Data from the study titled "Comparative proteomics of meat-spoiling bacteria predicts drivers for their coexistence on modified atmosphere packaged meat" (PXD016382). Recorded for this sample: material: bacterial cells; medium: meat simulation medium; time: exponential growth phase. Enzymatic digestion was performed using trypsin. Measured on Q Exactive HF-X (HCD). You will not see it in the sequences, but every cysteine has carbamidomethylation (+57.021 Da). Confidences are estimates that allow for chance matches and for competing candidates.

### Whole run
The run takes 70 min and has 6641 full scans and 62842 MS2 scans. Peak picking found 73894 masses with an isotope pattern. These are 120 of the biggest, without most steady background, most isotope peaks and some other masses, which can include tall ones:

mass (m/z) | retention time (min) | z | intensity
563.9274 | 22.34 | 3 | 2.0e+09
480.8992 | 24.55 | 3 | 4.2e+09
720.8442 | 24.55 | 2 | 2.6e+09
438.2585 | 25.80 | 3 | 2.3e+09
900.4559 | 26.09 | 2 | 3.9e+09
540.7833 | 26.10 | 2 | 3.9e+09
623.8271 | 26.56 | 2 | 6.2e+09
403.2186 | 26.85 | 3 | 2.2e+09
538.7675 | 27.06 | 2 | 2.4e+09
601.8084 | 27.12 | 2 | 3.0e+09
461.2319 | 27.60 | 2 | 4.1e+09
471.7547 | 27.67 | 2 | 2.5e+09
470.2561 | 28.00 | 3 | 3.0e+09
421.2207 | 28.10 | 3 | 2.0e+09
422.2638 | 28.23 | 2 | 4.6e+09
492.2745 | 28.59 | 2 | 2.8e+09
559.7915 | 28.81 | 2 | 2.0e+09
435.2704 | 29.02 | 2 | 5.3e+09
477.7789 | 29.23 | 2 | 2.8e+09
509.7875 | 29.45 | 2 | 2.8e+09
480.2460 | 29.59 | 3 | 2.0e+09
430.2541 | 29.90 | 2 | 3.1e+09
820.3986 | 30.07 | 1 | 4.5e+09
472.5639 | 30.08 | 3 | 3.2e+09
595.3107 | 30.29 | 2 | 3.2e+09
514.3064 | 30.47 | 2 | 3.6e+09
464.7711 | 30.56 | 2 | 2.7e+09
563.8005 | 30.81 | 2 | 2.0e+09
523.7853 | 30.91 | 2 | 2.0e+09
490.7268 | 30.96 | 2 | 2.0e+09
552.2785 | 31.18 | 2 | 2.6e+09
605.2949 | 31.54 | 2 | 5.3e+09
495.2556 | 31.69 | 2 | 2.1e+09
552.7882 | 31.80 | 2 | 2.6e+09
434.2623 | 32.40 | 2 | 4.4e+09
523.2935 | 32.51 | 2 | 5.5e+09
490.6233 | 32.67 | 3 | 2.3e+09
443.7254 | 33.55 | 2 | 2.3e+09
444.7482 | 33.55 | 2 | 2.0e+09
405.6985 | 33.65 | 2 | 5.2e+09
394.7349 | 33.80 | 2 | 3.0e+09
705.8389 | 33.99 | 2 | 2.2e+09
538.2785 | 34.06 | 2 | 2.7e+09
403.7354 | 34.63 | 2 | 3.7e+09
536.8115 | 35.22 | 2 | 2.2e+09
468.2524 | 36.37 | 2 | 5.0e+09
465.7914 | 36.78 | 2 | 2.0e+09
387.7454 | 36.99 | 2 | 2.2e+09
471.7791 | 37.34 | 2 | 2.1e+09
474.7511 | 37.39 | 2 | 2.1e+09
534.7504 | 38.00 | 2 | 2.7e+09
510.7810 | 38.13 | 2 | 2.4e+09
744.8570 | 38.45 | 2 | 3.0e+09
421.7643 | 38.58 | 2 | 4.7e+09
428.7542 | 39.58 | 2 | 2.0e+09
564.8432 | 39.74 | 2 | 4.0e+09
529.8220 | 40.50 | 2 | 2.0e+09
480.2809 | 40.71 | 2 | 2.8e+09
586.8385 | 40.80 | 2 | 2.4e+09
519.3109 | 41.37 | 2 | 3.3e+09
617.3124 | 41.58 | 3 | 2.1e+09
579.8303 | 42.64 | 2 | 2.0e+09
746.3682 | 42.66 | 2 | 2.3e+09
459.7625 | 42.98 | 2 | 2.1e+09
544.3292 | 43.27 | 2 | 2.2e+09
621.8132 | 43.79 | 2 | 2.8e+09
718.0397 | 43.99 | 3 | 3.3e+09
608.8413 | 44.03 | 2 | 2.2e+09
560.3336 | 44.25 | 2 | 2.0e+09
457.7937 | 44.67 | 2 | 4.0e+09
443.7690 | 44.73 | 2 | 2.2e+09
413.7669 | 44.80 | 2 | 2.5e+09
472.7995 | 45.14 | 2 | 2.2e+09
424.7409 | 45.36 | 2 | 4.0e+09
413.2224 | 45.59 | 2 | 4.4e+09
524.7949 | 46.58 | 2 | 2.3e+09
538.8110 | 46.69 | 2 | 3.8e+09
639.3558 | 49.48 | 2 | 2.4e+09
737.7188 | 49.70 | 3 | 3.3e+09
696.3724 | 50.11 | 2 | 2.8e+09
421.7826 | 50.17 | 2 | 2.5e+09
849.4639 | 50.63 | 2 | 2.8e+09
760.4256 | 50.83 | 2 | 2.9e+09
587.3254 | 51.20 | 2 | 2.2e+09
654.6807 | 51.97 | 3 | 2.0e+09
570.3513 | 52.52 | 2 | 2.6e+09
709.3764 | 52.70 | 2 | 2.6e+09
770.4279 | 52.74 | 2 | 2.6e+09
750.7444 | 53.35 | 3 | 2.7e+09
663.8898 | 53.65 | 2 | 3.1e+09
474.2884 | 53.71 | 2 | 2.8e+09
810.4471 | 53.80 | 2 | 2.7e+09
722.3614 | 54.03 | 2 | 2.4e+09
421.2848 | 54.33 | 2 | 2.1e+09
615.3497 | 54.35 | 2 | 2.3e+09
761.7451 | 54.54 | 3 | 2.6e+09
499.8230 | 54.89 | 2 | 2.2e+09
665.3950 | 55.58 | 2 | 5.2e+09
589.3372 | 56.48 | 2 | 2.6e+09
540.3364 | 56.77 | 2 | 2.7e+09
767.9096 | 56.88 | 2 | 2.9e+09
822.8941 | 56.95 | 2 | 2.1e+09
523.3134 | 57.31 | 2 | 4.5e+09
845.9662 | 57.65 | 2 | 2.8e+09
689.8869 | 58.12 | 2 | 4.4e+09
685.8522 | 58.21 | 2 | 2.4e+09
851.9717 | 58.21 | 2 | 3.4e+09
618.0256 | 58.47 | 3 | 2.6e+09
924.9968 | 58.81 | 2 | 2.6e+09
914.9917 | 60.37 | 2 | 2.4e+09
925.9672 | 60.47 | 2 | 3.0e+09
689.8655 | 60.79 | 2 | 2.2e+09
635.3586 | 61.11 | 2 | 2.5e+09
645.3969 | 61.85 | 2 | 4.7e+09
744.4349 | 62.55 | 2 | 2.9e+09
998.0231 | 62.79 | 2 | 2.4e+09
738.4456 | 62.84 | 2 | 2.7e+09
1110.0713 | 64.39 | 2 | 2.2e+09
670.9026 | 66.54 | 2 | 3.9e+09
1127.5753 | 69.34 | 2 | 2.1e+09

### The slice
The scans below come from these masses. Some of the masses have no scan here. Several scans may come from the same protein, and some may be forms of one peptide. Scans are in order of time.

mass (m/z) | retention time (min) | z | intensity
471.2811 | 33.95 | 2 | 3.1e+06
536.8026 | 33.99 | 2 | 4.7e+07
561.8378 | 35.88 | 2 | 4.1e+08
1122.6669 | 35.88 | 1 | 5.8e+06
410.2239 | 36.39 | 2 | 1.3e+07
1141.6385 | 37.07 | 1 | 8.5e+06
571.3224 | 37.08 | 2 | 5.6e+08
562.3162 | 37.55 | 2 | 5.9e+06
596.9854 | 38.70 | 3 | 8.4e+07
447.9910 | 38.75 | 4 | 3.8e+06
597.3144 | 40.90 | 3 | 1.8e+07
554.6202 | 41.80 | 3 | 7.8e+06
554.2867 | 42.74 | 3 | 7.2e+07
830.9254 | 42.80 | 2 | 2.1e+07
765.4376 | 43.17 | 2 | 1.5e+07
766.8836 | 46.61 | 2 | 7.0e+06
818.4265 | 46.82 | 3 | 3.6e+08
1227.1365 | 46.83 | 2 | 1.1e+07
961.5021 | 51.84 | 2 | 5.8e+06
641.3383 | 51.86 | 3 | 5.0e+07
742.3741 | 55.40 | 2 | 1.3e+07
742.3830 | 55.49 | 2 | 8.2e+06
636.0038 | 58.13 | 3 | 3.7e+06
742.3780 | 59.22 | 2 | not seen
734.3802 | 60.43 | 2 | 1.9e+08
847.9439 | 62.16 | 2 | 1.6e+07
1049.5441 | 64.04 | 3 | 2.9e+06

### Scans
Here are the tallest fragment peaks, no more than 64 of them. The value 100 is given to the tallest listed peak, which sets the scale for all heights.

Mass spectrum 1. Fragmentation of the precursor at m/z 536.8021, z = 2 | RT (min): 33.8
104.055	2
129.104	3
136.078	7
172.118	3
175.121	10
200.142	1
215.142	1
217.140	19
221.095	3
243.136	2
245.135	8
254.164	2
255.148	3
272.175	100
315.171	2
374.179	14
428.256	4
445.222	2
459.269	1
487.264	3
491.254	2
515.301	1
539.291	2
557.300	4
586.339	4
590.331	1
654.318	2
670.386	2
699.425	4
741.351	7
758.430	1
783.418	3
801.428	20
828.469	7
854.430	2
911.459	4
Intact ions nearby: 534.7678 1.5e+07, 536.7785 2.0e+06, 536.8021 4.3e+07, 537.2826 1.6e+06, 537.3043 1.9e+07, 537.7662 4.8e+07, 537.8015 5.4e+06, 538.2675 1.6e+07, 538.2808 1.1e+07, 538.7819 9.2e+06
Peptide: MIEIAKDPR (99%)
Source protein: PTS system mannose-specific EIIAB component (RAK27_14615, A0AAW9JTM5)
Fragment annotation: 104.055 [imm(M)] | 175.121 [y1] | 200.142 [internal AK] | 215.142 [internal IE-CO] | 217.140 [a2] | 243.136 [internal IE] | 245.135 [b2] | 254.164 [y2-H2O] | 255.148 [y2-NH3] | 272.175 [y2] | 315.171 [internal AKD] | 374.179 [b3] | 428.256 [internal IAKD] | 459.269 [a4] | 487.264 [b4] | 515.301 [y4] | 586.339 [y5] | 699.425 [y6] | 783.418 [b7-H2O] | 801.428 [b7] | 828.469 [y7]

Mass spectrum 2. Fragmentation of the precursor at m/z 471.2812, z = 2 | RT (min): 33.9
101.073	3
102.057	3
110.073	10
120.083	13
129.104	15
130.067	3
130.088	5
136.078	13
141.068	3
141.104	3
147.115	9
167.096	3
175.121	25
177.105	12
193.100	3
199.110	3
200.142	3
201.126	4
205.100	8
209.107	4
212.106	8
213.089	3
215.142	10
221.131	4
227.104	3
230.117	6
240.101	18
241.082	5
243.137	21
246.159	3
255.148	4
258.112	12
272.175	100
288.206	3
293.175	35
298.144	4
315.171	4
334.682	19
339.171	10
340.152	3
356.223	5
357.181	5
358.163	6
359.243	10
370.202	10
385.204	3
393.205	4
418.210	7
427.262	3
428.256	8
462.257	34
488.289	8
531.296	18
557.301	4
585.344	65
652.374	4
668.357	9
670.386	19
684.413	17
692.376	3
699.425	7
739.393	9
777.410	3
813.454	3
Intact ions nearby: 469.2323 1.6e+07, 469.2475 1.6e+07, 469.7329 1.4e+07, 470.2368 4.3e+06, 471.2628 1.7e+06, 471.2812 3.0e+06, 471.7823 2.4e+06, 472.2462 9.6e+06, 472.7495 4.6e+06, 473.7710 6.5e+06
Against scan 1, this peptide measures about 131.04 Da lighter. Recurring here: that scan's y1, y2 and y6. Shifted by that mass: scan 1's b3 to 243.137 (b2 here), b4 to 356.223 (b3 here), b7 to 670.386 (b6 here).
Peptide: IEIAKDPR (95%)
Source protein: PTS system mannose-specific EIIAB component (RAK27_14615, A0AAW9JTM5)
Fragment annotation: 102.057 [imm(E)] | 175.121 [y1] | 215.142 [a2] | 243.137 [b2] | 255.148 [y2-NH3] | 272.175 [y2] | 315.171 [internal AKD] | 356.223 [b3] | 427.262 [b4] | 428.256 [internal IAKD] | 652.374 [b6-H2O] | 670.386 [b6] | 699.425 [y6]

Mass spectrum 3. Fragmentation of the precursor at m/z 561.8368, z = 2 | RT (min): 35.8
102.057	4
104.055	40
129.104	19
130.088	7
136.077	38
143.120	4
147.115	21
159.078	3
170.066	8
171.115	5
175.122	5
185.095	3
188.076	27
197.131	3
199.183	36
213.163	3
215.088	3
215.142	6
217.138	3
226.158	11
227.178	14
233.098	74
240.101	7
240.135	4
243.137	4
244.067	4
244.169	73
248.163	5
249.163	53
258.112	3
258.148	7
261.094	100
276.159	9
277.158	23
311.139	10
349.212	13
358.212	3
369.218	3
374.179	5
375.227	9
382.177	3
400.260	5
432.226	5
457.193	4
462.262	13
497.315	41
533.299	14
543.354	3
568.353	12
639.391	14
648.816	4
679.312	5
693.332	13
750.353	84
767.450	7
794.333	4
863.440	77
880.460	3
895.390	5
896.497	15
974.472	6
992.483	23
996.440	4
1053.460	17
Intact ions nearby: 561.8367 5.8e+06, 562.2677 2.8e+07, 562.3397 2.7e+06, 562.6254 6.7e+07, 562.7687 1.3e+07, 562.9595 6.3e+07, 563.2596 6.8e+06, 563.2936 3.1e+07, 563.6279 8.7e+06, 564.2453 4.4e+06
Peptide: LIEQAAPPGVK (99%)
Source protein: PTS system mannose-specific EIIAB component (RAK27_14615, A0AAW9JTM5)
Fragment annotation: 102.057 [imm(E)] | 129.104 [y1-H2O] | 130.088 [y1-NH3] | 147.115 [y1] | 199.183 [a2] | 227.178 [b2] | 249.163 [y5++] | 400.260 [y4] | 497.315 [y5] | 568.353 [y6] | 639.391 [y7] | 767.450 [y8] | 896.497 [y9]
Another precursor seems to contribute: MEIGCASVEK, charge 2, m/z 562.27; its peaks: 261.094 [b2] | 276.159 [y2] | 374.179 [b3] | 375.227 [y3] | 462.262 [y4] | 533.299 [y5] | 693.332 [y6] | 750.353 [y7] | 863.440 [y8] | 992.483 [y9]

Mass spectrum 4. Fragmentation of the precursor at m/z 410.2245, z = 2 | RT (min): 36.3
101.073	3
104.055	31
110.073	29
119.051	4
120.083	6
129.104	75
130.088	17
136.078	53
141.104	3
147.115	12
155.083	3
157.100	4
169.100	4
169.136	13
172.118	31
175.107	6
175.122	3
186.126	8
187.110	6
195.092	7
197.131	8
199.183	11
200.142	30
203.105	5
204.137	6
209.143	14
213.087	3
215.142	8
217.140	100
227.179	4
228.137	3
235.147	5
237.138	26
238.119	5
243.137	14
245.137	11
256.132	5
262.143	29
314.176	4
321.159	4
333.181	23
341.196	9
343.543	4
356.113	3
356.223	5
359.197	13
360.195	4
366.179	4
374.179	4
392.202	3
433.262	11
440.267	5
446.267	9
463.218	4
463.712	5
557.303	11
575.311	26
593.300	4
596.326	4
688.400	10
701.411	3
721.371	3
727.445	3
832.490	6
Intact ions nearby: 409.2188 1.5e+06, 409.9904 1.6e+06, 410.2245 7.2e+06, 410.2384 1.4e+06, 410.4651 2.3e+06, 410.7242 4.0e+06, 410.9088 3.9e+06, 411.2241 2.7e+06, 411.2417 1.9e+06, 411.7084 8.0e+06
Compared with scan 1, the neutral mass is about 253.16 Da lighter. The peaks in common include scan 1's b2 and b3. Moved by the same mass: scan 1's y4 to 262.143 (y2 here), y5 to 333.181 (y3 here), y6 to 446.267 (y4 here), y7 to 575.311 (y5 here).
Peptide: MIEIAKD (98%)
Source protein: PTS system mannose-specific EIIAB component (RAK27_14615, A0AAW9JTM5)
Fragment annotation: 104.055 [imm(M)] | 217.140 [a2] | 245.137 [b2] | 262.143 [y2] | 314.176 [internal EIA] | 333.181 [y3] | 356.223 [internal IEI] | 374.179 [b3] | 446.267 [y4] | 557.303 [y5-H2O] | 575.311 [y5] | 688.400 [y6]

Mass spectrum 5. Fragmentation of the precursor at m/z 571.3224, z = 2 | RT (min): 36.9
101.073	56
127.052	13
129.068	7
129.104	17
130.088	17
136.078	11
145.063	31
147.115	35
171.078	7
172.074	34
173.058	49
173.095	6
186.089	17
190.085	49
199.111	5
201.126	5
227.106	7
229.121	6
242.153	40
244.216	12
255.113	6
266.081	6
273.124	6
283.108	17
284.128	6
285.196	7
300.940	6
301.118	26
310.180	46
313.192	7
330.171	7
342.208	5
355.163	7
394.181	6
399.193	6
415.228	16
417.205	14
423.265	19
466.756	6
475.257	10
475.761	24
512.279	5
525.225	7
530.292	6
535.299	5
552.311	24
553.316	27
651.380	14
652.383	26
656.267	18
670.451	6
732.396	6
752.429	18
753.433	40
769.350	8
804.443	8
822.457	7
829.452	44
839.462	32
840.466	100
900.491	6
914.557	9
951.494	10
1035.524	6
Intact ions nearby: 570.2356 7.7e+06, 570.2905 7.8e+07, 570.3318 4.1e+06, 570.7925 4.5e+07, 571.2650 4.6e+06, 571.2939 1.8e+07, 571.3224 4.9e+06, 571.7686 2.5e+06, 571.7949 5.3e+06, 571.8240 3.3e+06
Peptide: GALAPGTVVGDGK (99%)
Source protein: PTS system mannose-specific EIIAB component (RAK27_14615, A0AAW9JTM5)
Fragment annotation: 101.073 [a2] | 129.068 [b2] | 129.104 [y1-H2O] | 130.088 [y1-NH3] | 147.115 [y1] | 242.153 [b3] | 285.196 [a4] | 313.192 [b4] | 415.228 [y9++] | 475.257 [y5] | 732.396 [y8] | 829.452 [y9] | 900.491 [y10]
Another precursor seems to contribute: DGQSTVELYK, charge 2, m/z 570.29; its peaks: 173.058 [b2] | 301.118 [b3] | 310.180 [y2] | 423.265 [y3] | 552.311 [y4] | 651.380 [y5] | 752.429 [y6] | 839.462 [y7]

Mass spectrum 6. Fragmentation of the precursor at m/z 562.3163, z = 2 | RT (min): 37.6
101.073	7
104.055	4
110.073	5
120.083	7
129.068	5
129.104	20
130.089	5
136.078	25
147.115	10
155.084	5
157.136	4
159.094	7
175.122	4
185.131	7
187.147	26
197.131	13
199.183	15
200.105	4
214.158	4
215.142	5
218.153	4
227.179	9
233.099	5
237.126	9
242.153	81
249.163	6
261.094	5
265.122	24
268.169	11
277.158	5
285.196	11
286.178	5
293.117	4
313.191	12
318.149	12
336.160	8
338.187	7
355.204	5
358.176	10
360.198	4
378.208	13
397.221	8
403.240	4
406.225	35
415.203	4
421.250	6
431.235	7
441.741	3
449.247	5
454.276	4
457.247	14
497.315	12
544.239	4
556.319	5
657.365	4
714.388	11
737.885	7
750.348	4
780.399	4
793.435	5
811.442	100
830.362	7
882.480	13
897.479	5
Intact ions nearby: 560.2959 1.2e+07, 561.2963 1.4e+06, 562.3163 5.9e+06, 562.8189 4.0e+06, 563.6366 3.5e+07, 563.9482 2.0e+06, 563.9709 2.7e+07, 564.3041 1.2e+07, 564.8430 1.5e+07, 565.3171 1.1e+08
Peptide: none found

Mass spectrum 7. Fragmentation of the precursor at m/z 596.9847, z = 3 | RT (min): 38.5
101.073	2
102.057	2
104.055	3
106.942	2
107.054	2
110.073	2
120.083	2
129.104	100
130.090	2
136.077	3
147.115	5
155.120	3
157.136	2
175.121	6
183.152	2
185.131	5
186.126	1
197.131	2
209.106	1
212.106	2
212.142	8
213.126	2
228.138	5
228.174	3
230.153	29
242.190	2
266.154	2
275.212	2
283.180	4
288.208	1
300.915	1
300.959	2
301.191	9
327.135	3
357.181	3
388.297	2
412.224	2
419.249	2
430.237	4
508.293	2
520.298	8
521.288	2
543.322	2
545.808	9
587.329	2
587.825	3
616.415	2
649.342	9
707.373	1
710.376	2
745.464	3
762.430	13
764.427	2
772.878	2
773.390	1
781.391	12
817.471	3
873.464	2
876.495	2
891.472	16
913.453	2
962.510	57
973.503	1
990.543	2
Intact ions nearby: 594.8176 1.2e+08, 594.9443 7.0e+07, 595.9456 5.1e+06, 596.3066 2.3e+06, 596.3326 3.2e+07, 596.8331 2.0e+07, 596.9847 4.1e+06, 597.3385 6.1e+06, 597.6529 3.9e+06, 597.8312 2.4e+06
Peptide: KVPNDSSANMEDILKK (90%)
Source protein: PTS system mannose-specific EIIAB component (RAK27_14615, A0AAW9JTM5)
Fragment annotation: 102.057 [imm(E)] | 104.055 [imm(M)] | 129.104 [y1-H2O] | 130.090 [y1-NH3] | 147.115 [y1] | 228.174 [b2] | 275.212 [y2] | 388.297 [y3] | 430.237 [y7-NH3++] | 616.415 [y5] | 772.878 [y14-NH3++] | 781.391 [y14++] | 876.495 [y7] | 913.453 [b9] | 990.543 [y8]
Another precursor seems to contribute: TKAELETMIR, charge 2, m/z 596.33; its peaks: 175.121 [y1] | 230.153 [b2] | 288.208 [y2] | 301.191 [b3] | 419.249 [y3] | 520.298 [y4] | 543.322 [b5] | 649.342 [y5] | 762.430 [y6] | 891.472 [y7] | 962.510 [y8]

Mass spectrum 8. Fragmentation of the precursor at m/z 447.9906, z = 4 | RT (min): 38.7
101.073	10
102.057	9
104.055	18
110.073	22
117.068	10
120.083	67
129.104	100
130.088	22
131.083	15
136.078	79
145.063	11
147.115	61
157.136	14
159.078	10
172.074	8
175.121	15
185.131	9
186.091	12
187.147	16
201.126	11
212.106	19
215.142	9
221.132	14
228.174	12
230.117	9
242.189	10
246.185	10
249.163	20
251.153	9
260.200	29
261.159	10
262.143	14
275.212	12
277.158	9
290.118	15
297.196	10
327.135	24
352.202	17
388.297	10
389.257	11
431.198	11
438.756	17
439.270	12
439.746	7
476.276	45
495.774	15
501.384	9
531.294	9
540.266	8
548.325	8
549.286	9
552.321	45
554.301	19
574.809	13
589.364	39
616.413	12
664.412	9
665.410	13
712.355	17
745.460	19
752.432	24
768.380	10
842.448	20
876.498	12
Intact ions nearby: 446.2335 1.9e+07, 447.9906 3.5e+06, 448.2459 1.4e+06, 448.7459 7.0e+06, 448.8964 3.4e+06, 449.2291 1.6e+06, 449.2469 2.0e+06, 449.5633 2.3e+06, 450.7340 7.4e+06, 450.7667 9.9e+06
The same neutral mass as scan 7, in a different charge state and at about the same time. Shared peaks include that scan's b2, y1, y2, y3, y5 and y7.
Peptide: KVPNDSSANMEDILKK (99%)
Source protein: PTS system mannose-specific EIIAB component (RAK27_14615, A0AAW9JTM5)
Fragment annotation: 102.057 [imm(E)] | 104.055 [imm(M)] | 129.104 [y1-H2O] | 130.088 [y1-NH3] | 147.115 [y1] | 228.174 [b2] | 275.212 [y2] | 327.135 [internal PND] | 388.297 [y3] | 438.756 [y7++] | 439.270 [b4] | 495.774 [y8++] | 501.384 [y4] | 531.294 [y9++] | 554.301 [b5] | 574.809 [y10++] | 616.413 [y5] | 745.460 [y6] | 876.498 [y7]

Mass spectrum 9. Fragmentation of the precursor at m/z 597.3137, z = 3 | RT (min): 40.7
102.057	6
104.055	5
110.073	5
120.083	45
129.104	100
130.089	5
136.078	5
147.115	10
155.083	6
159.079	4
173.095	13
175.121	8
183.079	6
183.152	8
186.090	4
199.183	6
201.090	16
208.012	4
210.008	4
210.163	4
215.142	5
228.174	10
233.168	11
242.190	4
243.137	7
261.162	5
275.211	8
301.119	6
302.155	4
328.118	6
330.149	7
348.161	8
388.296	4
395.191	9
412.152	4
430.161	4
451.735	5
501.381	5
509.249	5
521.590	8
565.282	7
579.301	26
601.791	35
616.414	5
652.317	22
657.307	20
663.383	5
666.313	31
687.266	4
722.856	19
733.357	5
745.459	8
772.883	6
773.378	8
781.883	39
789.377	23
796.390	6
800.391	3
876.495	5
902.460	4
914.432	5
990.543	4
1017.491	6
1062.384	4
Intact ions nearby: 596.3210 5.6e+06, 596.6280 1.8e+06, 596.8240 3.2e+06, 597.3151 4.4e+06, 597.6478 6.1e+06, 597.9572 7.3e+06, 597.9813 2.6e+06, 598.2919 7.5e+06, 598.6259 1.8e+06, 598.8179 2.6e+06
Against scan 8, the neutral mass is about 0.99 Da heavier. Shared peaks include scan 8's b2, y1, y2, y3, y4, y5, y6 and y7.
Peptide: KVPN(+0.98)DSSANMEDILKK (90%)
Source protein: PTS system mannose-specific EIIAB component (RAK27_14615, A0AAW9JTM5)
Fragment annotation: 102.057 [imm(E)] | 104.055 [imm(M)] | 129.104 [y1-H2O] | 130.089 [y1-NH3] | 147.115 [y1] | 210.163 [b2-H2O] | 228.174 [b2] | 275.211 [y2] | 388.296 [y3] | 501.381 [y4] | 521.590 [y14+++] | 616.414 [y5] | 733.357 [y13++] | 745.459 [y6] | 772.883 [y14-H2O++] | 773.378 [y14-NH3++] | 781.883 [y14++] | 800.391 [b8] | 876.495 [y7] | 914.432 [b9] | 990.543 [y8]

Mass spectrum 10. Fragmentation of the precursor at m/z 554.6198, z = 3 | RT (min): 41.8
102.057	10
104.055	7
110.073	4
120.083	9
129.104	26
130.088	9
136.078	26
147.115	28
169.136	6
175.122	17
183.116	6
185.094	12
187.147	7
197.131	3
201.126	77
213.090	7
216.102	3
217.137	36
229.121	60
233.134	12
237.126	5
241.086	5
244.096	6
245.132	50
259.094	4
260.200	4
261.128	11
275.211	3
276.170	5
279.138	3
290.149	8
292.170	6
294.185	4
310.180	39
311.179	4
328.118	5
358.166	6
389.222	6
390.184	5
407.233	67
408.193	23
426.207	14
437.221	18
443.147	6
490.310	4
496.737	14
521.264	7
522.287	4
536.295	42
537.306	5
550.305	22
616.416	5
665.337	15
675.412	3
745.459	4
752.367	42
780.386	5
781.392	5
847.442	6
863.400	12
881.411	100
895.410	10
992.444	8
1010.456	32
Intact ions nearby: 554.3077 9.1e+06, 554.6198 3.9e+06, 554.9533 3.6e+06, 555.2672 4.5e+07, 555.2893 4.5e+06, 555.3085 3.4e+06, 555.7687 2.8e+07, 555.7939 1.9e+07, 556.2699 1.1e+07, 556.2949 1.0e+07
Peptide: VPNDSSANMEDILKK as its M+1 isotope (80%)
Source protein: PTS system mannose-specific EIIAB component (RAK27_14615, A0AAW9JTM5), if the peptide is right
Fragment annotation: 102.057 [imm(E)] | 104.055 [imm(M)] | 129.104 [y1-H2O] | 130.088 [y1-NH3] | 147.115 [y1] | 169.136 [a2] | 197.131 [b2] | 275.211 [y2] | 311.179 [b3] | 408.193 [b4-H2O] | 426.207 [b4] | 521.264 [y14+++] | 522.287 [y9-H2O++] | 616.416 [y5] | 745.459 [y6] | 781.392 [y14++]

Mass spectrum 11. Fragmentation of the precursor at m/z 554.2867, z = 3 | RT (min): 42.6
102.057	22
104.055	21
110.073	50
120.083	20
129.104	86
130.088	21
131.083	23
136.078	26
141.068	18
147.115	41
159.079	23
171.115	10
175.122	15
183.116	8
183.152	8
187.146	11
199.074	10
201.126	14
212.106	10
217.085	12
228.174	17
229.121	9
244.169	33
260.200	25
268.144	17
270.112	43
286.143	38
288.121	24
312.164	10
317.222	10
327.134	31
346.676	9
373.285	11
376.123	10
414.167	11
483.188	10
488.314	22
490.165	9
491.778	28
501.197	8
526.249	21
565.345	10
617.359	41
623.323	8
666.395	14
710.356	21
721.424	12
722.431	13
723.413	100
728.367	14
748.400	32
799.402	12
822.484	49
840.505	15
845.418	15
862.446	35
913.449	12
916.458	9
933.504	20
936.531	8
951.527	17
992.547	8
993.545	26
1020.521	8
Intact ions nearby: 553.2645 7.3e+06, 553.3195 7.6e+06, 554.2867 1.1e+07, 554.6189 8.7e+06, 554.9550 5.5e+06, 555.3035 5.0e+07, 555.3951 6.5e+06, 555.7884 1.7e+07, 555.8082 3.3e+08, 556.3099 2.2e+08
Relative to scan 7, the neutral mass is about 128.09 Da lighter. Recurring here: scan 7's b2, b9 and y1. Shifted by that mass: scan 7's y3 to 260.200 (y2 here), y5 to 488.314 (y4 here), y7 to 748.400 (y6 here), y8 to 862.446 (y7 here).
Peptide: KVPNDSSANMEDILK (99%)
Source protein: PTS system mannose-specific EIIAB component (RAK27_14615, A0AAW9JTM5)
Fragment annotation: 102.057 [imm(E)] | 104.055 [imm(M)] | 129.104 [y1-H2O] | 130.088 [y1-NH3] | 147.115 [y1] | 187.146 [y3++] | 228.174 [b2] | 260.200 [y2] | 312.164 [b6-H2O++] | 327.134 [internal PND] | 373.285 [y3] | 376.123 [internal MED] | 414.167 [internal PNDS] | 488.314 [y4] | 490.165 [internal NMED] | 501.197 [internal PNDSS] | 617.359 [y5] | 623.323 [b6-H2O] | 710.356 [b7-H2O] | 728.367 [b7] | 748.400 [y6] | 799.402 [b8] | 845.418 [y7-NH3] | 862.446 [y7] | 913.449 [b9] | 916.458 [y8-NH3] | 1020.521 [y9]

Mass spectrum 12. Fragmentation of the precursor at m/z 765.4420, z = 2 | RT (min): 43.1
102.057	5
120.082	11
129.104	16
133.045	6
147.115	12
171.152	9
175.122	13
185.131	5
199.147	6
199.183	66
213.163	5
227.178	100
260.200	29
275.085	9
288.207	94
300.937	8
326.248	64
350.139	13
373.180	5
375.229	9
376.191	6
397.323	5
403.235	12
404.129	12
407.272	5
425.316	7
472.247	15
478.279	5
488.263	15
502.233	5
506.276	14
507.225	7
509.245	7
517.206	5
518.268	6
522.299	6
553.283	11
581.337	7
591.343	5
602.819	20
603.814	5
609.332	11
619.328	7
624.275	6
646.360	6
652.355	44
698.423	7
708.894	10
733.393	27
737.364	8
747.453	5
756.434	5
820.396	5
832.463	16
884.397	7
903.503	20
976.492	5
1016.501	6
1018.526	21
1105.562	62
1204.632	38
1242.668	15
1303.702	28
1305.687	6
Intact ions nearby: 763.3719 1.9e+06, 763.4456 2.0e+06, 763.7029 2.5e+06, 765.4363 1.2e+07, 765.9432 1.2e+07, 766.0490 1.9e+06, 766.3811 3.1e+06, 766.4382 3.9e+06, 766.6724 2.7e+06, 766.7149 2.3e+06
Peptide: IIVVSDAVSKDDLR (99%)
Source protein: PTS system mannose-specific EIIAB component (RAK27_14615, A0AAW9JTM5)
Fragment annotation: 171.152 [internal VV-CO] | 175.122 [y1] | 199.147 [internal VV] | 199.183 [a2] | 213.163 [internal IV] | 227.178 [b2] | 288.207 [y2] | 326.248 [b3] | 373.180 [internal VSDA] | 397.323 [a4] | 403.235 [y3] | 425.316 [b4] | 472.247 [internal KDDL] | 518.268 [y4] | 553.283 [y10++] | 602.819 [y11++] | 646.360 [y5] | 652.355 [y12++] | 698.423 [b7] | 708.894 [y13++] | 733.393 [y6] | 756.434 [precursor-H2O++] | 832.463 [y7] | 903.503 [y8] | 1018.526 [y9] | 1105.562 [y10] | 1204.632 [y11] | 1242.668 [b12] | 1303.702 [y12]

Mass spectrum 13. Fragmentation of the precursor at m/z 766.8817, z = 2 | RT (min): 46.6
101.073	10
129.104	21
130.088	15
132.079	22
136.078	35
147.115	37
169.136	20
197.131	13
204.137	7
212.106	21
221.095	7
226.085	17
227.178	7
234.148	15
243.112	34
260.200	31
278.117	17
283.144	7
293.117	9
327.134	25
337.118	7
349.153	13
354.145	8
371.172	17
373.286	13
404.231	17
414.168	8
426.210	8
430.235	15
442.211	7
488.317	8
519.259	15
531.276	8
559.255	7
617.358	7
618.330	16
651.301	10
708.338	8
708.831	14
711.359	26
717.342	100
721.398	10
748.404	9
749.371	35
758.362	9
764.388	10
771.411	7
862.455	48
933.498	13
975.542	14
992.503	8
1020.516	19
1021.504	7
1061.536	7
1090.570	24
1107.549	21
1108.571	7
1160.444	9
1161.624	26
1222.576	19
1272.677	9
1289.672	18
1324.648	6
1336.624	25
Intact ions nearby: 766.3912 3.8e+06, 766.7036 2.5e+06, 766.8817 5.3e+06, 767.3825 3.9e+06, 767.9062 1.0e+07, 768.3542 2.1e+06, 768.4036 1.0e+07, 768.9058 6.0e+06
Relative to scan 11, the neutral mass is about 128.09 Da lighter. The peaks in common include scan 11's y1, y2, y3, y4, y5, y6 and y9.
Peptide: VPNDSSANMEDILK (90%)
Source protein: PTS system mannose-specific EIIAB component (RAK27_14615, A0AAW9JTM5)
Fragment annotation: 129.104 [y1-H2O] | 130.088 [y1-NH3] | 147.115 [y1] | 169.136 [a2] | 197.131 [b2] | 260.200 [y2] | 327.134 [internal PND] | 373.286 [y3] | 414.168 [internal PNDS] | 488.317 [y4] | 617.358 [y5] | 708.338 [y13-H2O++] | 708.831 [y13-NH3++] | 717.342 [y13++] | 748.404 [y6] | 758.362 [precursor-NH3++] | 1020.516 [y9] | 1107.549 [y10] | 1222.576 [y11] | 1336.624 [y12]
Another precursor seems to contribute: NQQADILMVDTAGR, charge 2, m/z 766.39; its peaks: 243.112 [b2] | 371.172 [b3] | 404.231 [y4] | 442.211 [b4] | 519.259 [y5] | 618.330 [y6] | 749.371 [y7] | 862.455 [y8] | 975.542 [y9] | 1090.570 [y10] | 1289.672 [y12]

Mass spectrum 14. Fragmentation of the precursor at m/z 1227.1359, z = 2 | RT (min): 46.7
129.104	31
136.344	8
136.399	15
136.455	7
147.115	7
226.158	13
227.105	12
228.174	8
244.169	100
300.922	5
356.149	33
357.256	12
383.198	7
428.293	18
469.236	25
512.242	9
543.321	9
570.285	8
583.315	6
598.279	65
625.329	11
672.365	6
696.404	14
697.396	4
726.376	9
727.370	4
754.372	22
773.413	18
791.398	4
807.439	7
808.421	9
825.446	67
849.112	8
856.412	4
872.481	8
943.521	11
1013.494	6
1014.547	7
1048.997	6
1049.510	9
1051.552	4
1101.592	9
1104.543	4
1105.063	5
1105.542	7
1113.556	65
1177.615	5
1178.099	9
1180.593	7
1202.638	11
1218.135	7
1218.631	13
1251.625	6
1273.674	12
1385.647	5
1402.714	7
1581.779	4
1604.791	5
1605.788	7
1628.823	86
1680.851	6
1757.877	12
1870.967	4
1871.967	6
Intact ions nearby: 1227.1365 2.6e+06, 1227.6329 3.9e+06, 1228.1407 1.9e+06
Peptide: VKPEELEPEEATSAAVTEDALPK (99%)
Source protein: PTS system mannose-specific EIIAB component (RAK27_14615, A0AAW9JTM5)
Fragment annotation: 129.104 [y1-H2O] | 147.115 [y1] | 226.158 [y2-H2O] | 227.105 [internal PE] | 228.174 [b2] | 244.169 [y2] | 356.149 [internal PEE] | 357.256 [y3] | 428.293 [y4] | 469.236 [internal PEEL] | 543.321 [y5] | 583.315 [b5] | 598.279 [internal PEELE] | 672.365 [y6] | 696.404 [b6] | 773.413 [y7] | 791.398 [b15++] | 807.439 [b7-H2O] | 808.421 [b7-NH3] | 825.446 [b7] | 872.481 [y8] | 943.521 [y9] | 1013.494 [b19++] | 1014.547 [y10] | 1048.997 [b20++] | 1051.552 [b9] | 1101.592 [y11] | 1104.543 [y21-H2O++] | 1105.542 [b21++] | 1113.556 [y21++] | 1177.615 [y22++] | 1180.593 [b10] | 1202.638 [y12] | 1218.135 [precursor-H2O++] | 1218.631 [precursor-NH3++] | 1251.625 [b11] | 1273.674 [y13] | 1402.714 [y14] | 1581.779 [b15] | 1628.823 [y16] | 1680.851 [b16] | 1757.877 [y17] | 1870.967 [y18] | 1871.967 [y18 isotope]

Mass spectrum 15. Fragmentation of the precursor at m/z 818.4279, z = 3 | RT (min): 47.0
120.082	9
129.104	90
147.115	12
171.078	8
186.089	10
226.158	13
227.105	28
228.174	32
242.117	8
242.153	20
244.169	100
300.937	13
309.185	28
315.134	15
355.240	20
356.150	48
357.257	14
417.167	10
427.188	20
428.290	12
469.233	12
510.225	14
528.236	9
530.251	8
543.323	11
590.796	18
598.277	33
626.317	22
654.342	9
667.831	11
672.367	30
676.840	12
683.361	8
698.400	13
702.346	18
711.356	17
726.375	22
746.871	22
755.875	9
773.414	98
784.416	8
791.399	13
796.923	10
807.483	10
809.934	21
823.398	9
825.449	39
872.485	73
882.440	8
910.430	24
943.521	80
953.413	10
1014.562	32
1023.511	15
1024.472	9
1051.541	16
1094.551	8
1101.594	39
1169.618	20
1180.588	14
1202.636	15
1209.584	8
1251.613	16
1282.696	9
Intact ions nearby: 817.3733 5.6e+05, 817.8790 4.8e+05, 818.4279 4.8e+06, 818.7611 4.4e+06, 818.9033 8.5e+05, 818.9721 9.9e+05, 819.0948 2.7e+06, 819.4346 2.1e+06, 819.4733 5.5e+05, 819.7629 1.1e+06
The same neutral mass as scan 14, at another charge and at about the same time. The peaks in common include scan 14's y5, y6, y7, y8, y9, y10, y11 and y12.
Peptide: VKPEELEPEEATSAAVTEDALPK (99%)
Source protein: PTS system mannose-specific EIIAB component (RAK27_14615, A0AAW9JTM5)
Fragment annotation: 129.104 [y1-H2O] | 147.115 [y1] | 226.158 [y2-H2O] | 227.105 [internal PE] | 228.174 [b2] | 244.169 [y2] | 356.150 [internal PEE] | 357.257 [y3] | 417.167 [internal TEDA] | 427.188 [internal PEEA] | 428.290 [y4] | 469.233 [internal PEEL] | 528.236 [internal PEEAT] | 543.323 [y5] | 590.796 [b10++] | 598.277 [internal PEELE] | 626.317 [b11++] | 667.831 [b12-H2O++] | 672.367 [y6] | 676.840 [b12++] | 711.356 [b13-H2O++] | 746.871 [b14-H2O++] | 755.875 [b14++] | 773.414 [y7] | 791.399 [b15++] | 825.449 [b7] | 872.485 [y8] | 882.440 [b17-H2O++] | 943.521 [y9] | 1014.562 [y10] | 1051.541 [b9] | 1101.594 [y11] | 1180.588 [b10] | 1202.636 [y12] | 1251.613 [b11]
Another precursor seems to contribute: IQLIGSQLTSGHGIGR, charge 2, m/z 818.97; its peaks: 242.153 [b2] | 355.240 [b3] | 784.416 [y8] | 1169.618 [y12] | 1282.696 [y13]

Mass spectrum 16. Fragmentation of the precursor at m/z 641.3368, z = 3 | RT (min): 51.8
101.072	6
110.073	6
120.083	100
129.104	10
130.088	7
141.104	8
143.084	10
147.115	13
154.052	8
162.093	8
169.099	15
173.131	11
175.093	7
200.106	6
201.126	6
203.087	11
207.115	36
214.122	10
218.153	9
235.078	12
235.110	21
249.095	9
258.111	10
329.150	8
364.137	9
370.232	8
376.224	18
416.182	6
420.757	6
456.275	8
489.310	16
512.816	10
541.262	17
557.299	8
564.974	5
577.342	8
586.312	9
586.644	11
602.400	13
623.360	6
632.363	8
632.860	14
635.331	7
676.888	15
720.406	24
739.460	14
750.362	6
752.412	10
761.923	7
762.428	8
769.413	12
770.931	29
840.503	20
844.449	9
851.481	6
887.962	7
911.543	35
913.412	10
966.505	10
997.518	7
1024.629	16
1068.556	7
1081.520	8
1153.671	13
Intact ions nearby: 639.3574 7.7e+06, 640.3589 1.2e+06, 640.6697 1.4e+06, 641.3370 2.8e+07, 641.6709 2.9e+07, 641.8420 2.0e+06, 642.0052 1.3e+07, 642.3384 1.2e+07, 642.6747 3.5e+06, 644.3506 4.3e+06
Peptide: FSM(+15.99)TSAQEIATHIIGTAK (85%) or FSM(+15.99)TSAQEIATHILGTAK (15%)
I/L variants: identical fragment masses.
Source protein: PTS system mannose-specific EIIAB component (RAK27_14615, A0AAW9JTM5)
Fragment annotation (best match): 101.072 [imm(Q)] | 110.073 [imm(H)] | 120.083 [imm(F)] | 129.104 [y1-H2O] | 130.088 [y1-NH3] | 147.115 [y1] | 200.106 [internal AQ] | 201.126 [y2-NH3] | 207.115 [a2] | 218.153 [y2] | 235.078 [internal SM(+15.99)] | 235.110 [b2] | 249.095 [internal M(+15.99)T] | 258.111 [internal QE] | 329.150 [internal AQE] | 364.137 [b3-H2O] | 370.232 [y7++] | 376.224 [y4] | 416.182 [internal SAQE] | 420.757 [y8++] | 456.275 [y9++] | 489.310 [y5] | 512.816 [y10++] | 577.342 [y11++] | 602.400 [y6] | 632.363 [y12-H2O++] | 632.860 [y12-NH3++] | 635.331 [precursor-H2O+++] | 676.888 [y13++] | 720.406 [y14++] | 739.460 [y7] | 761.923 [y15-H2O++] | 762.428 [y15-H2O++ isotope] | 770.931 [y15++] | 840.503 [y8] | 844.449 [y16++] | 887.962 [y17++] | 911.543 [y9] | 1024.629 [y10] | 1153.671 [y11]
Another precursor seems to contribute: AAAADLGYFNIR, charge 2, m/z 641.34; its peaks: 143.084 [b2] | 214.122 [b3] | 769.413 [y6] | 997.518 [y8] | 1068.556 [y9]

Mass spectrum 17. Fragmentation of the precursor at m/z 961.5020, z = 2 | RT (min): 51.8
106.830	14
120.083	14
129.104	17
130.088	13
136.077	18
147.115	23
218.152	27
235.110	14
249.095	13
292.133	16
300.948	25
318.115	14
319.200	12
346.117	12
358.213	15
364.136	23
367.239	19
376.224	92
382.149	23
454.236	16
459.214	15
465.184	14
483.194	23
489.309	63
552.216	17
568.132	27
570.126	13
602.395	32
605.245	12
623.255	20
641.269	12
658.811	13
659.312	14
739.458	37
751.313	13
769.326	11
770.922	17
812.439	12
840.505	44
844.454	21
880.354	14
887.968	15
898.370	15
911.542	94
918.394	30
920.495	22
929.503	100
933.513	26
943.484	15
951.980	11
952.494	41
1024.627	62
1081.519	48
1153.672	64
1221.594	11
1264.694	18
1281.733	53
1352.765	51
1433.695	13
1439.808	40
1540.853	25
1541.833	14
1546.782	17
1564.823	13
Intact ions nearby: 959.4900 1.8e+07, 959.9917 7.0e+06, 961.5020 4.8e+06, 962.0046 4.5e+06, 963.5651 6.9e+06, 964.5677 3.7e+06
Same neutral mass as scan 16, in a different charge state and at about the same time. Recurring here: scan 16's y7, y8, y9, y10, y11, y15++, y16++ and y17++.
Peptide: FSM(+15.99)TSAQEIATHIIGTAK (85%) or FSM(+15.99)TSAQEIATHILGTAK (15%)
I/L variants: identical fragment masses.
Source protein: PTS system mannose-specific EIIAB component (RAK27_14615, A0AAW9JTM5)
Fragment annotation (best match): 120.083 [imm(F)] | 129.104 [y1-H2O] | 130.088 [y1-NH3] | 147.115 [y1] | 218.152 [y2] | 235.110 [b2] | 249.095 [internal M(+15.99)T] | 319.200 [y3] | 358.213 [y4-H2O] | 364.136 [b3-H2O] | 376.224 [y4] | 382.149 [b3] | 465.184 [b4-H2O] | 483.194 [b4] | 489.309 [y5] | 552.216 [b5-H2O] | 602.395 [y6] | 623.255 [b6-H2O] | 641.269 [b6] | 739.458 [y7] | 751.313 [b7-H2O] | 769.326 [b7] | 770.922 [y15++] | 840.505 [y8] | 844.454 [y16++] | 880.354 [b8-H2O] | 887.968 [y17++] | 898.370 [b8] | 911.542 [y9] | 929.503 [precursor-CH4SO++] | 952.494 [precursor-H2O++] | 1024.627 [y10] | 1153.672 [y11] | 1264.694 [y12-NH3] | 1281.733 [y12] | 1352.765 [y13] | 1433.695 [b13] | 1439.808 [y14] | 1540.853 [y15] | 1546.782 [b14]

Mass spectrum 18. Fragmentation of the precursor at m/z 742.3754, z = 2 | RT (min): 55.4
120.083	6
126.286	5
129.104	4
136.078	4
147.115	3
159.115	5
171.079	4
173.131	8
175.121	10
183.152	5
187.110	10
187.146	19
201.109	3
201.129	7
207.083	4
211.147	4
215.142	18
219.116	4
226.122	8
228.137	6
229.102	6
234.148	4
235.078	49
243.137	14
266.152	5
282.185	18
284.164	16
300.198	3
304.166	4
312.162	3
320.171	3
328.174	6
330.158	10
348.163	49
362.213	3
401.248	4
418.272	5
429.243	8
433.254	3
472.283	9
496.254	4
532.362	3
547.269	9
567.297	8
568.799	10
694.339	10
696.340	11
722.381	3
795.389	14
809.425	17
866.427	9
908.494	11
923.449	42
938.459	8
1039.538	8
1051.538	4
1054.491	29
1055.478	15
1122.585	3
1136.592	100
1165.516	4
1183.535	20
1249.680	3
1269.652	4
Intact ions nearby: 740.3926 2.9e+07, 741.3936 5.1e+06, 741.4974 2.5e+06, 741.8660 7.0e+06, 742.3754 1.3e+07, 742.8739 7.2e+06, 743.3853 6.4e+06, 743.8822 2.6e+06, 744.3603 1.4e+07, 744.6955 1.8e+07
Peptide: M(+15.99)SLPMVIEAYASR (99%)
Source protein: PTS system mannose-specific EIIAB component (RAK27_14615, A0AAW9JTM5)
Fragment annotation: 136.078 [imm(Y)] | 171.079 [b2-CH4SO] | 175.121 [y1] | 183.152 [internal LP-CO] | 201.109 [internal PM-CO] | 207.083 [a2] | 211.147 [internal LP] | 215.142 [internal IE-CO] | 229.102 [internal PM] | 235.078 [b2] | 243.137 [internal IE] | 284.164 [b3-CH4SO] | 320.171 [a3] | 328.174 [internal PMV] | 348.163 [b3] | 496.254 [y4] | 567.297 [y5] | 568.799 [y10++] | 696.340 [y6] | 809.425 [y7] | 908.494 [y8] | 1039.538 [y9] | 1136.592 [y10] | 1249.680 [y11]

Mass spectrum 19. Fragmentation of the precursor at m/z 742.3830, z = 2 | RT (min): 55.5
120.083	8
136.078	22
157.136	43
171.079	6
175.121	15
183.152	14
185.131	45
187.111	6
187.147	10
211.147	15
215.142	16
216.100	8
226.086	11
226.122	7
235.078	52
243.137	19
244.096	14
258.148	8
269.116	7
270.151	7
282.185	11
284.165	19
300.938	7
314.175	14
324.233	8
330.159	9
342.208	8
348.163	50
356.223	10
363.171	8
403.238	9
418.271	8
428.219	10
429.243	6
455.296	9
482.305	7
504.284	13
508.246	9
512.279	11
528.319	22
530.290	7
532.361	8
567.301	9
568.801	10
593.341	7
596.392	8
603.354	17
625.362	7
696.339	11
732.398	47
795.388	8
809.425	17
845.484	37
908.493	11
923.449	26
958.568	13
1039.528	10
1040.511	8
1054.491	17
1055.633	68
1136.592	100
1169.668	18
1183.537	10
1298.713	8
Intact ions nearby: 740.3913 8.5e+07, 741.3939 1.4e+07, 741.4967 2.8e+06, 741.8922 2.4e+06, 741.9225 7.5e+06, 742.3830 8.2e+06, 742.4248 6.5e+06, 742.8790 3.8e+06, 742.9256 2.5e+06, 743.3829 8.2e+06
Same precursor as scan 18 and at about the same time. Shared peaks include scan 18's y1, y5, y6, y7, y8, y9, y10 and y10++.
Peptide: M(+15.99)SLPMVIEAYASR (99%)
Source protein: PTS system mannose-specific EIIAB component (RAK27_14615, A0AAW9JTM5)
Fragment annotation: 136.078 [imm(Y)] | 171.079 [b2-CH4SO] | 175.121 [y1] | 235.078 [b2] | 284.165 [b3-CH4SO] | 314.175 [internal IEA] | 342.208 [internal VIE] | 348.163 [b3] | 567.301 [y5] | 568.801 [y10++] | 696.339 [y6] | 809.425 [y7] | 908.493 [y8] | 1039.528 [y9] | 1136.592 [y10]

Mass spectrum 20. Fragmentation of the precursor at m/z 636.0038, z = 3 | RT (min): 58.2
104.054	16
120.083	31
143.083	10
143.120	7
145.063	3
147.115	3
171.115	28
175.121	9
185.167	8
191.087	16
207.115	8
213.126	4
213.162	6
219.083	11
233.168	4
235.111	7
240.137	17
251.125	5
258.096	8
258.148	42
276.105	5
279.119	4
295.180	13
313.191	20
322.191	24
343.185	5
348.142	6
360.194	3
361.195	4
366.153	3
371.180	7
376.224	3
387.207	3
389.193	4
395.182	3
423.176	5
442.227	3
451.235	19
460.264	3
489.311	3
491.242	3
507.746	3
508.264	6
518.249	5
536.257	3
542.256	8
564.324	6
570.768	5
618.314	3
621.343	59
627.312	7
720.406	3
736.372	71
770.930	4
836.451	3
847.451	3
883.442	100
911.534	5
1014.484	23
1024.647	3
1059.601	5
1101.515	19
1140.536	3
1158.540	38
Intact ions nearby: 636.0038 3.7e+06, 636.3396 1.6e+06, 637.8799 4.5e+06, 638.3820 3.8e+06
Against scan 16, the neutral mass is about 16.00 Da lighter. The peaks in common include scan 16's b2, y1, y4, y5, y9, y14++ and y15++. Moved by the same mass, divided by the ion's charge: that scan's y16++ to 836.451.
Peptide: FSMTSAQEIATHIIGTAK (75%) or FSMTSAQEIATHILGTAK (10%)
I/L variants: identical fragment masses.
Source protein: PTS system mannose-specific EIIAB component (RAK27_14615, A0AAW9JTM5)
Fragment annotation (best match): 104.054 [imm(M)] | 120.083 [imm(F)] | 147.115 [y1] | 207.115 [a2] | 235.111 [b2] | 348.142 [b3-H2O] | 366.153 [b3] | 376.224 [y4] | 489.311 [y5] | 720.406 [y14++] | 770.930 [y15++] | 836.451 [y16++] | 911.534 [y9]

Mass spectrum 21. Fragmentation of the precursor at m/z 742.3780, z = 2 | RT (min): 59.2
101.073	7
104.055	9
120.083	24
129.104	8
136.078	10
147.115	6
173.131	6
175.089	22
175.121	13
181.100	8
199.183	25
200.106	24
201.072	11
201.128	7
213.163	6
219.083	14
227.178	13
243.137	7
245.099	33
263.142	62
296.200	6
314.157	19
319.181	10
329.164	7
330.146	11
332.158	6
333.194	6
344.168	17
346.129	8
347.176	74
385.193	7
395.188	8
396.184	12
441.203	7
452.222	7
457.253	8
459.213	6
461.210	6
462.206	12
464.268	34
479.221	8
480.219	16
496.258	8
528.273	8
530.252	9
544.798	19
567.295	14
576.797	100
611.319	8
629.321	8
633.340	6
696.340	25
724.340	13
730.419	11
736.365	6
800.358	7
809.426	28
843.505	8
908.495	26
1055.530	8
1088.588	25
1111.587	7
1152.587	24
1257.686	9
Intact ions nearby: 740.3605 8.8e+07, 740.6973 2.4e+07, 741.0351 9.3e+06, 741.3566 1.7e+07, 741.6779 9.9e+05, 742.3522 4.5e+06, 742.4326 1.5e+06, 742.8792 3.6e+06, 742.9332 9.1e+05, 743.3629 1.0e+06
The same precursor as scan 18, but 4 min later. A modification may sit on another residue here, which would move the fragments between the two sites. Recurring here: that scan's y1, y4, y5, y6, y7 and y8.
Peptide: MSLPM(+15.99)VIEAYASR (99%)
Source protein: PTS system mannose-specific EIIAB component (RAK27_14615, A0AAW9JTM5)
Fragment annotation: 104.055 [imm(M)] | 136.078 [imm(Y)] | 175.121 [y1] | 201.072 [b2-H2O] | 219.083 [b2] | 314.157 [b3-H2O] | 333.194 [y3] | 344.168 [internal PM(+15.99)V] | 457.253 [internal LPM(+15.99)V] | 496.258 [y4] | 528.273 [y9++] | 544.798 [y10-CH4SO++] | 567.295 [y5] | 576.797 [y10++] | 633.340 [y11++] | 696.340 [y6] | 809.426 [y7] | 908.495 [y8] | 1055.530 [y9] | 1088.588 [y10-CH4SO] | 1152.587 [y10]

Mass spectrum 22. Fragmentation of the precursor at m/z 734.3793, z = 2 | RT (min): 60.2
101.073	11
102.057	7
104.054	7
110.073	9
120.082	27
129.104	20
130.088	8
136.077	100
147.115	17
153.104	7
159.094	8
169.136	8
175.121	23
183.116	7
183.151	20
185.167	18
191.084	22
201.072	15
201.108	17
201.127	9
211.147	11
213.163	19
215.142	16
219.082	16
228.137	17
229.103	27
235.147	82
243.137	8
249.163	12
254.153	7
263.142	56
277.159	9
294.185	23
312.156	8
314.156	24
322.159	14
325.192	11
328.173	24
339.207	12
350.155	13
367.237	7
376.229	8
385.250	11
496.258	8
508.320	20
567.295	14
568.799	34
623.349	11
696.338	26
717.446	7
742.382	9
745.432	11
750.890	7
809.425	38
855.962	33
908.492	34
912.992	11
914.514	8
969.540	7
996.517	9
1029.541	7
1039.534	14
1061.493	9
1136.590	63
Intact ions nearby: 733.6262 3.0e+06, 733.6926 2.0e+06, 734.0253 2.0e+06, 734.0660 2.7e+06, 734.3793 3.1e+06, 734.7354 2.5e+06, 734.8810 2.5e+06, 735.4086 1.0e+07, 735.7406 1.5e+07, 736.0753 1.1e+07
Against scan 18, the neutral mass is about 15.99 Da lighter. Shared peaks include that scan's y4, y5, y6, y7, y8, y9, y10 and y10++. Moved by the same mass: scan 18's b2 to 219.082.
Peptide: MSLPMVIEAYASR (99%)
Source protein: PTS system mannose-specific EIIAB component (RAK27_14615, A0AAW9JTM5)
Fragment annotation: 102.057 [imm(E)] | 104.054 [imm(M)] | 136.077 [imm(Y)] | 175.121 [y1] | 191.084 [a2] | 201.072 [b2-H2O] | 219.082 [b2] | 314.156 [b3-H2O] | 328.173 [internal PMV] | 496.258 [y4] | 567.295 [y5] | 568.799 [y10++] | 696.338 [y6] | 809.425 [y7] | 908.492 [y8] | 1039.534 [y9] | 1136.590 [y10]

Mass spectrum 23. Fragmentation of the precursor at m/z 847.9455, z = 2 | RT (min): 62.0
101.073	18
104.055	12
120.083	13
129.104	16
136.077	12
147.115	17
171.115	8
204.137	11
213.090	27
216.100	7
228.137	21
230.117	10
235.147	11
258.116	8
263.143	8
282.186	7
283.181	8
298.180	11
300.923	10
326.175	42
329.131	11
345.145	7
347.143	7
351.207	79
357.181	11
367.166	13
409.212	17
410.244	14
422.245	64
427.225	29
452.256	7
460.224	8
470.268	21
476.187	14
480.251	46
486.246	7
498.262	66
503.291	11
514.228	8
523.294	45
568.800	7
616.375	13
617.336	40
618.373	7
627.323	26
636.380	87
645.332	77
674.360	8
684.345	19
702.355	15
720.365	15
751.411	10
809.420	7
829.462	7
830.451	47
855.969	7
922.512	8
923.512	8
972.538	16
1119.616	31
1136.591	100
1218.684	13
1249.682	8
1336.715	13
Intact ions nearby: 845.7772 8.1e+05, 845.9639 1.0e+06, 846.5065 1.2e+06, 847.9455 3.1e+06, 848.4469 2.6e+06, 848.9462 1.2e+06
Peptide: MSQEVFDQILNEIK as its M+1 isotope (90%)
Source protein: Bifunctional oligoribonuclease/PAP phosphatase NrnA (RAK27_06335, A0AAW9K178)
Fragment annotation: 101.073 [imm(Q)] | 104.055 [imm(M)] | 120.083 [imm(F)] | 129.104 [y1-H2O] | 147.115 [y1] | 329.131 [b3-H2O] | 347.143 [b3] | 476.187 [b4] | 503.291 [y4] | 616.375 [y5] | 674.360 [y11++] | 972.538 [y8] | 1119.616 [y9] | 1218.684 [y10]

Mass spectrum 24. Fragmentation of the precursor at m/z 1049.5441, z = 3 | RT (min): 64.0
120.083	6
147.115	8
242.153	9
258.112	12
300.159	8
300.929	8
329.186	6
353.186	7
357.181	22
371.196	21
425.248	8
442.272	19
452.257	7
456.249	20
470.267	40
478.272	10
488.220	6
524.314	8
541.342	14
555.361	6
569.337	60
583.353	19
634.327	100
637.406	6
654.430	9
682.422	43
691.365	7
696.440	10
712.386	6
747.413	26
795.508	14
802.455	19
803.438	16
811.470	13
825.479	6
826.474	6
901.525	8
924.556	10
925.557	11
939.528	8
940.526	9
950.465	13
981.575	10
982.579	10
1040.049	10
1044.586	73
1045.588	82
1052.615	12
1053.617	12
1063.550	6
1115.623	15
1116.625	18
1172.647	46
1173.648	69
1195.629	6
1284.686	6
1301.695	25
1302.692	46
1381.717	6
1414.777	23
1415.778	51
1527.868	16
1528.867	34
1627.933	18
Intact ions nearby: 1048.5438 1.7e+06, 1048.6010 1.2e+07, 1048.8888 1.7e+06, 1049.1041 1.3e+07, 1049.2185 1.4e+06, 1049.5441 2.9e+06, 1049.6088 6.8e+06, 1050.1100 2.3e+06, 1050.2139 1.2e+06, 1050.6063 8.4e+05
Peptide: VGIILASHGEFAEGILQ(+0.98)SGAMIFGEQENVK as its M+1 isotope (35%) or VGIILASHGEFAEGILQSGAMIFGEQENVK as its M+2 isotope (20%)
Deamidation and a 13C precursor both add about 1 Da.
Source protein: PTS system mannose-specific EIIAB component (RAK27_14615, A0AAW9JTM5), if the peptide is right
Fragment annotation (best match): 120.083 [imm(F)] | 147.115 [y1] | 300.159 [y5-H2O++] | 654.430 [b7] | 691.365 [b14++] | 950.465 [y8] | 1063.550 [y9] | 1381.717 [b14]

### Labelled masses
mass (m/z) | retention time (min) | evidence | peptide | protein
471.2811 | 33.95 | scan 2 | IEIAKDPR | PTS system mannose-specific EIIAB component (A0AAW9JTM5)
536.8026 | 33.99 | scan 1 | MIEIAKDPR | PTS system mannose-specific EIIAB component (A0AAW9JTM5)
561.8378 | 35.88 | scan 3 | LIEQAAPPGVK | PTS system mannose-specific EIIAB component (A0AAW9JTM5)
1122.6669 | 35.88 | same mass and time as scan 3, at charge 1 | LIEQAAPPGVK | PTS system mannose-specific EIIAB component (A0AAW9JTM5)
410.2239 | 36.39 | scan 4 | MIEIAKD | PTS system mannose-specific EIIAB component (A0AAW9JTM5)
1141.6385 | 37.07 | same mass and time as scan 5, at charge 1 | GALAPGTVVGDGK | PTS system mannose-specific EIIAB component (A0AAW9JTM5)
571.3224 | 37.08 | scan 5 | GALAPGTVVGDGK | PTS system mannose-specific EIIAB component (A0AAW9JTM5)
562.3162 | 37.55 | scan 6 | not assigned | -
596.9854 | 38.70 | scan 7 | KVPNDSSANMEDILKK | PTS system mannose-specific EIIAB component (A0AAW9JTM5)
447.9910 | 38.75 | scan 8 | KVPNDSSANMEDILKK | PTS system mannose-specific EIIAB component (A0AAW9JTM5)
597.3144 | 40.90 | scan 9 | KVPN(+0.98)DSSANMEDILKK | PTS system mannose-specific EIIAB component (A0AAW9JTM5)
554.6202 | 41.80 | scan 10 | VPNDSSANMEDILKK as its M+1 isotope (uncertain) | PTS system mannose-specific EIIAB component (A0AAW9JTM5), if the peptide is right
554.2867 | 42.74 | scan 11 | KVPNDSSANMEDILK | PTS system mannose-specific EIIAB component (A0AAW9JTM5)
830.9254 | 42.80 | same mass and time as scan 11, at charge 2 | KVPNDSSANMEDILK | PTS system mannose-specific EIIAB component (A0AAW9JTM5)
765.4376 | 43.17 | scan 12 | IIVVSDAVSKDDLR | PTS system mannose-specific EIIAB component (A0AAW9JTM5)
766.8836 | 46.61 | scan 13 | VPNDSSANMEDILK | PTS system mannose-specific EIIAB component (A0AAW9JTM5)
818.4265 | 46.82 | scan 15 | VKPEELEPEEATSAAVTEDALPK | PTS system mannose-specific EIIAB component (A0AAW9JTM5)
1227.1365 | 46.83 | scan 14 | VKPEELEPEEATSAAVTEDALPK | PTS system mannose-specific EIIAB component (A0AAW9JTM5)
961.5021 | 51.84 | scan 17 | FSM(+15.99)TSAQEIATHIIGTAK | PTS system mannose-specific EIIAB component (A0AAW9JTM5)
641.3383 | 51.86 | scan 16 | FSM(+15.99)TSAQEIATHIIGTAK | PTS system mannose-specific EIIAB component (A0AAW9JTM5)
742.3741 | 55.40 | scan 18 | M(+15.99)SLPMVIEAYASR | PTS system mannose-specific EIIAB component (A0AAW9JTM5)
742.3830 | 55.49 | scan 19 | M(+15.99)SLPMVIEAYASR | PTS system mannose-specific EIIAB component (A0AAW9JTM5)
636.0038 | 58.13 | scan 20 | FSMTSAQEIATHIIGTAK (I or L uncertain) | PTS system mannose-specific EIIAB component (A0AAW9JTM5)
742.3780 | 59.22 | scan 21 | MSLPM(+15.99)VIEAYASR | PTS system mannose-specific EIIAB component (A0AAW9JTM5)
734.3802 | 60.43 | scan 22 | MSLPMVIEAYASR | PTS system mannose-specific EIIAB component (A0AAW9JTM5)
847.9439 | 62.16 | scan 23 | MSQEVFDQILNEIK as its M+1 isotope | Bifunctional oligoribonuclease/PAP phosphatase NrnA (A0AAW9K178)
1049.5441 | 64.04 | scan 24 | VGIILASHGEFAEGILQ(+0.98)SGAMIFGEQENVK as its M+1 isotope (only a guess) | PTS system mannose-specific EIIAB component (A0AAW9JTM5), if the peptide is right

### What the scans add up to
- Scans 1, 2, 3, 4, 5, 7, 8, 9, 11, 12, 13, 14, 15, 16, 17, 18, 19, 20, 21 and 22: 12 peptides of PTS system mannose-specific EIIAB component (RAK27_14615, A0AAW9JTM5). These scans cover residues 93-123, 128-163, 193-206, 209-219, 228-236 and 307-322 of its 330 residues. Scans 10 and 24 may belong here too.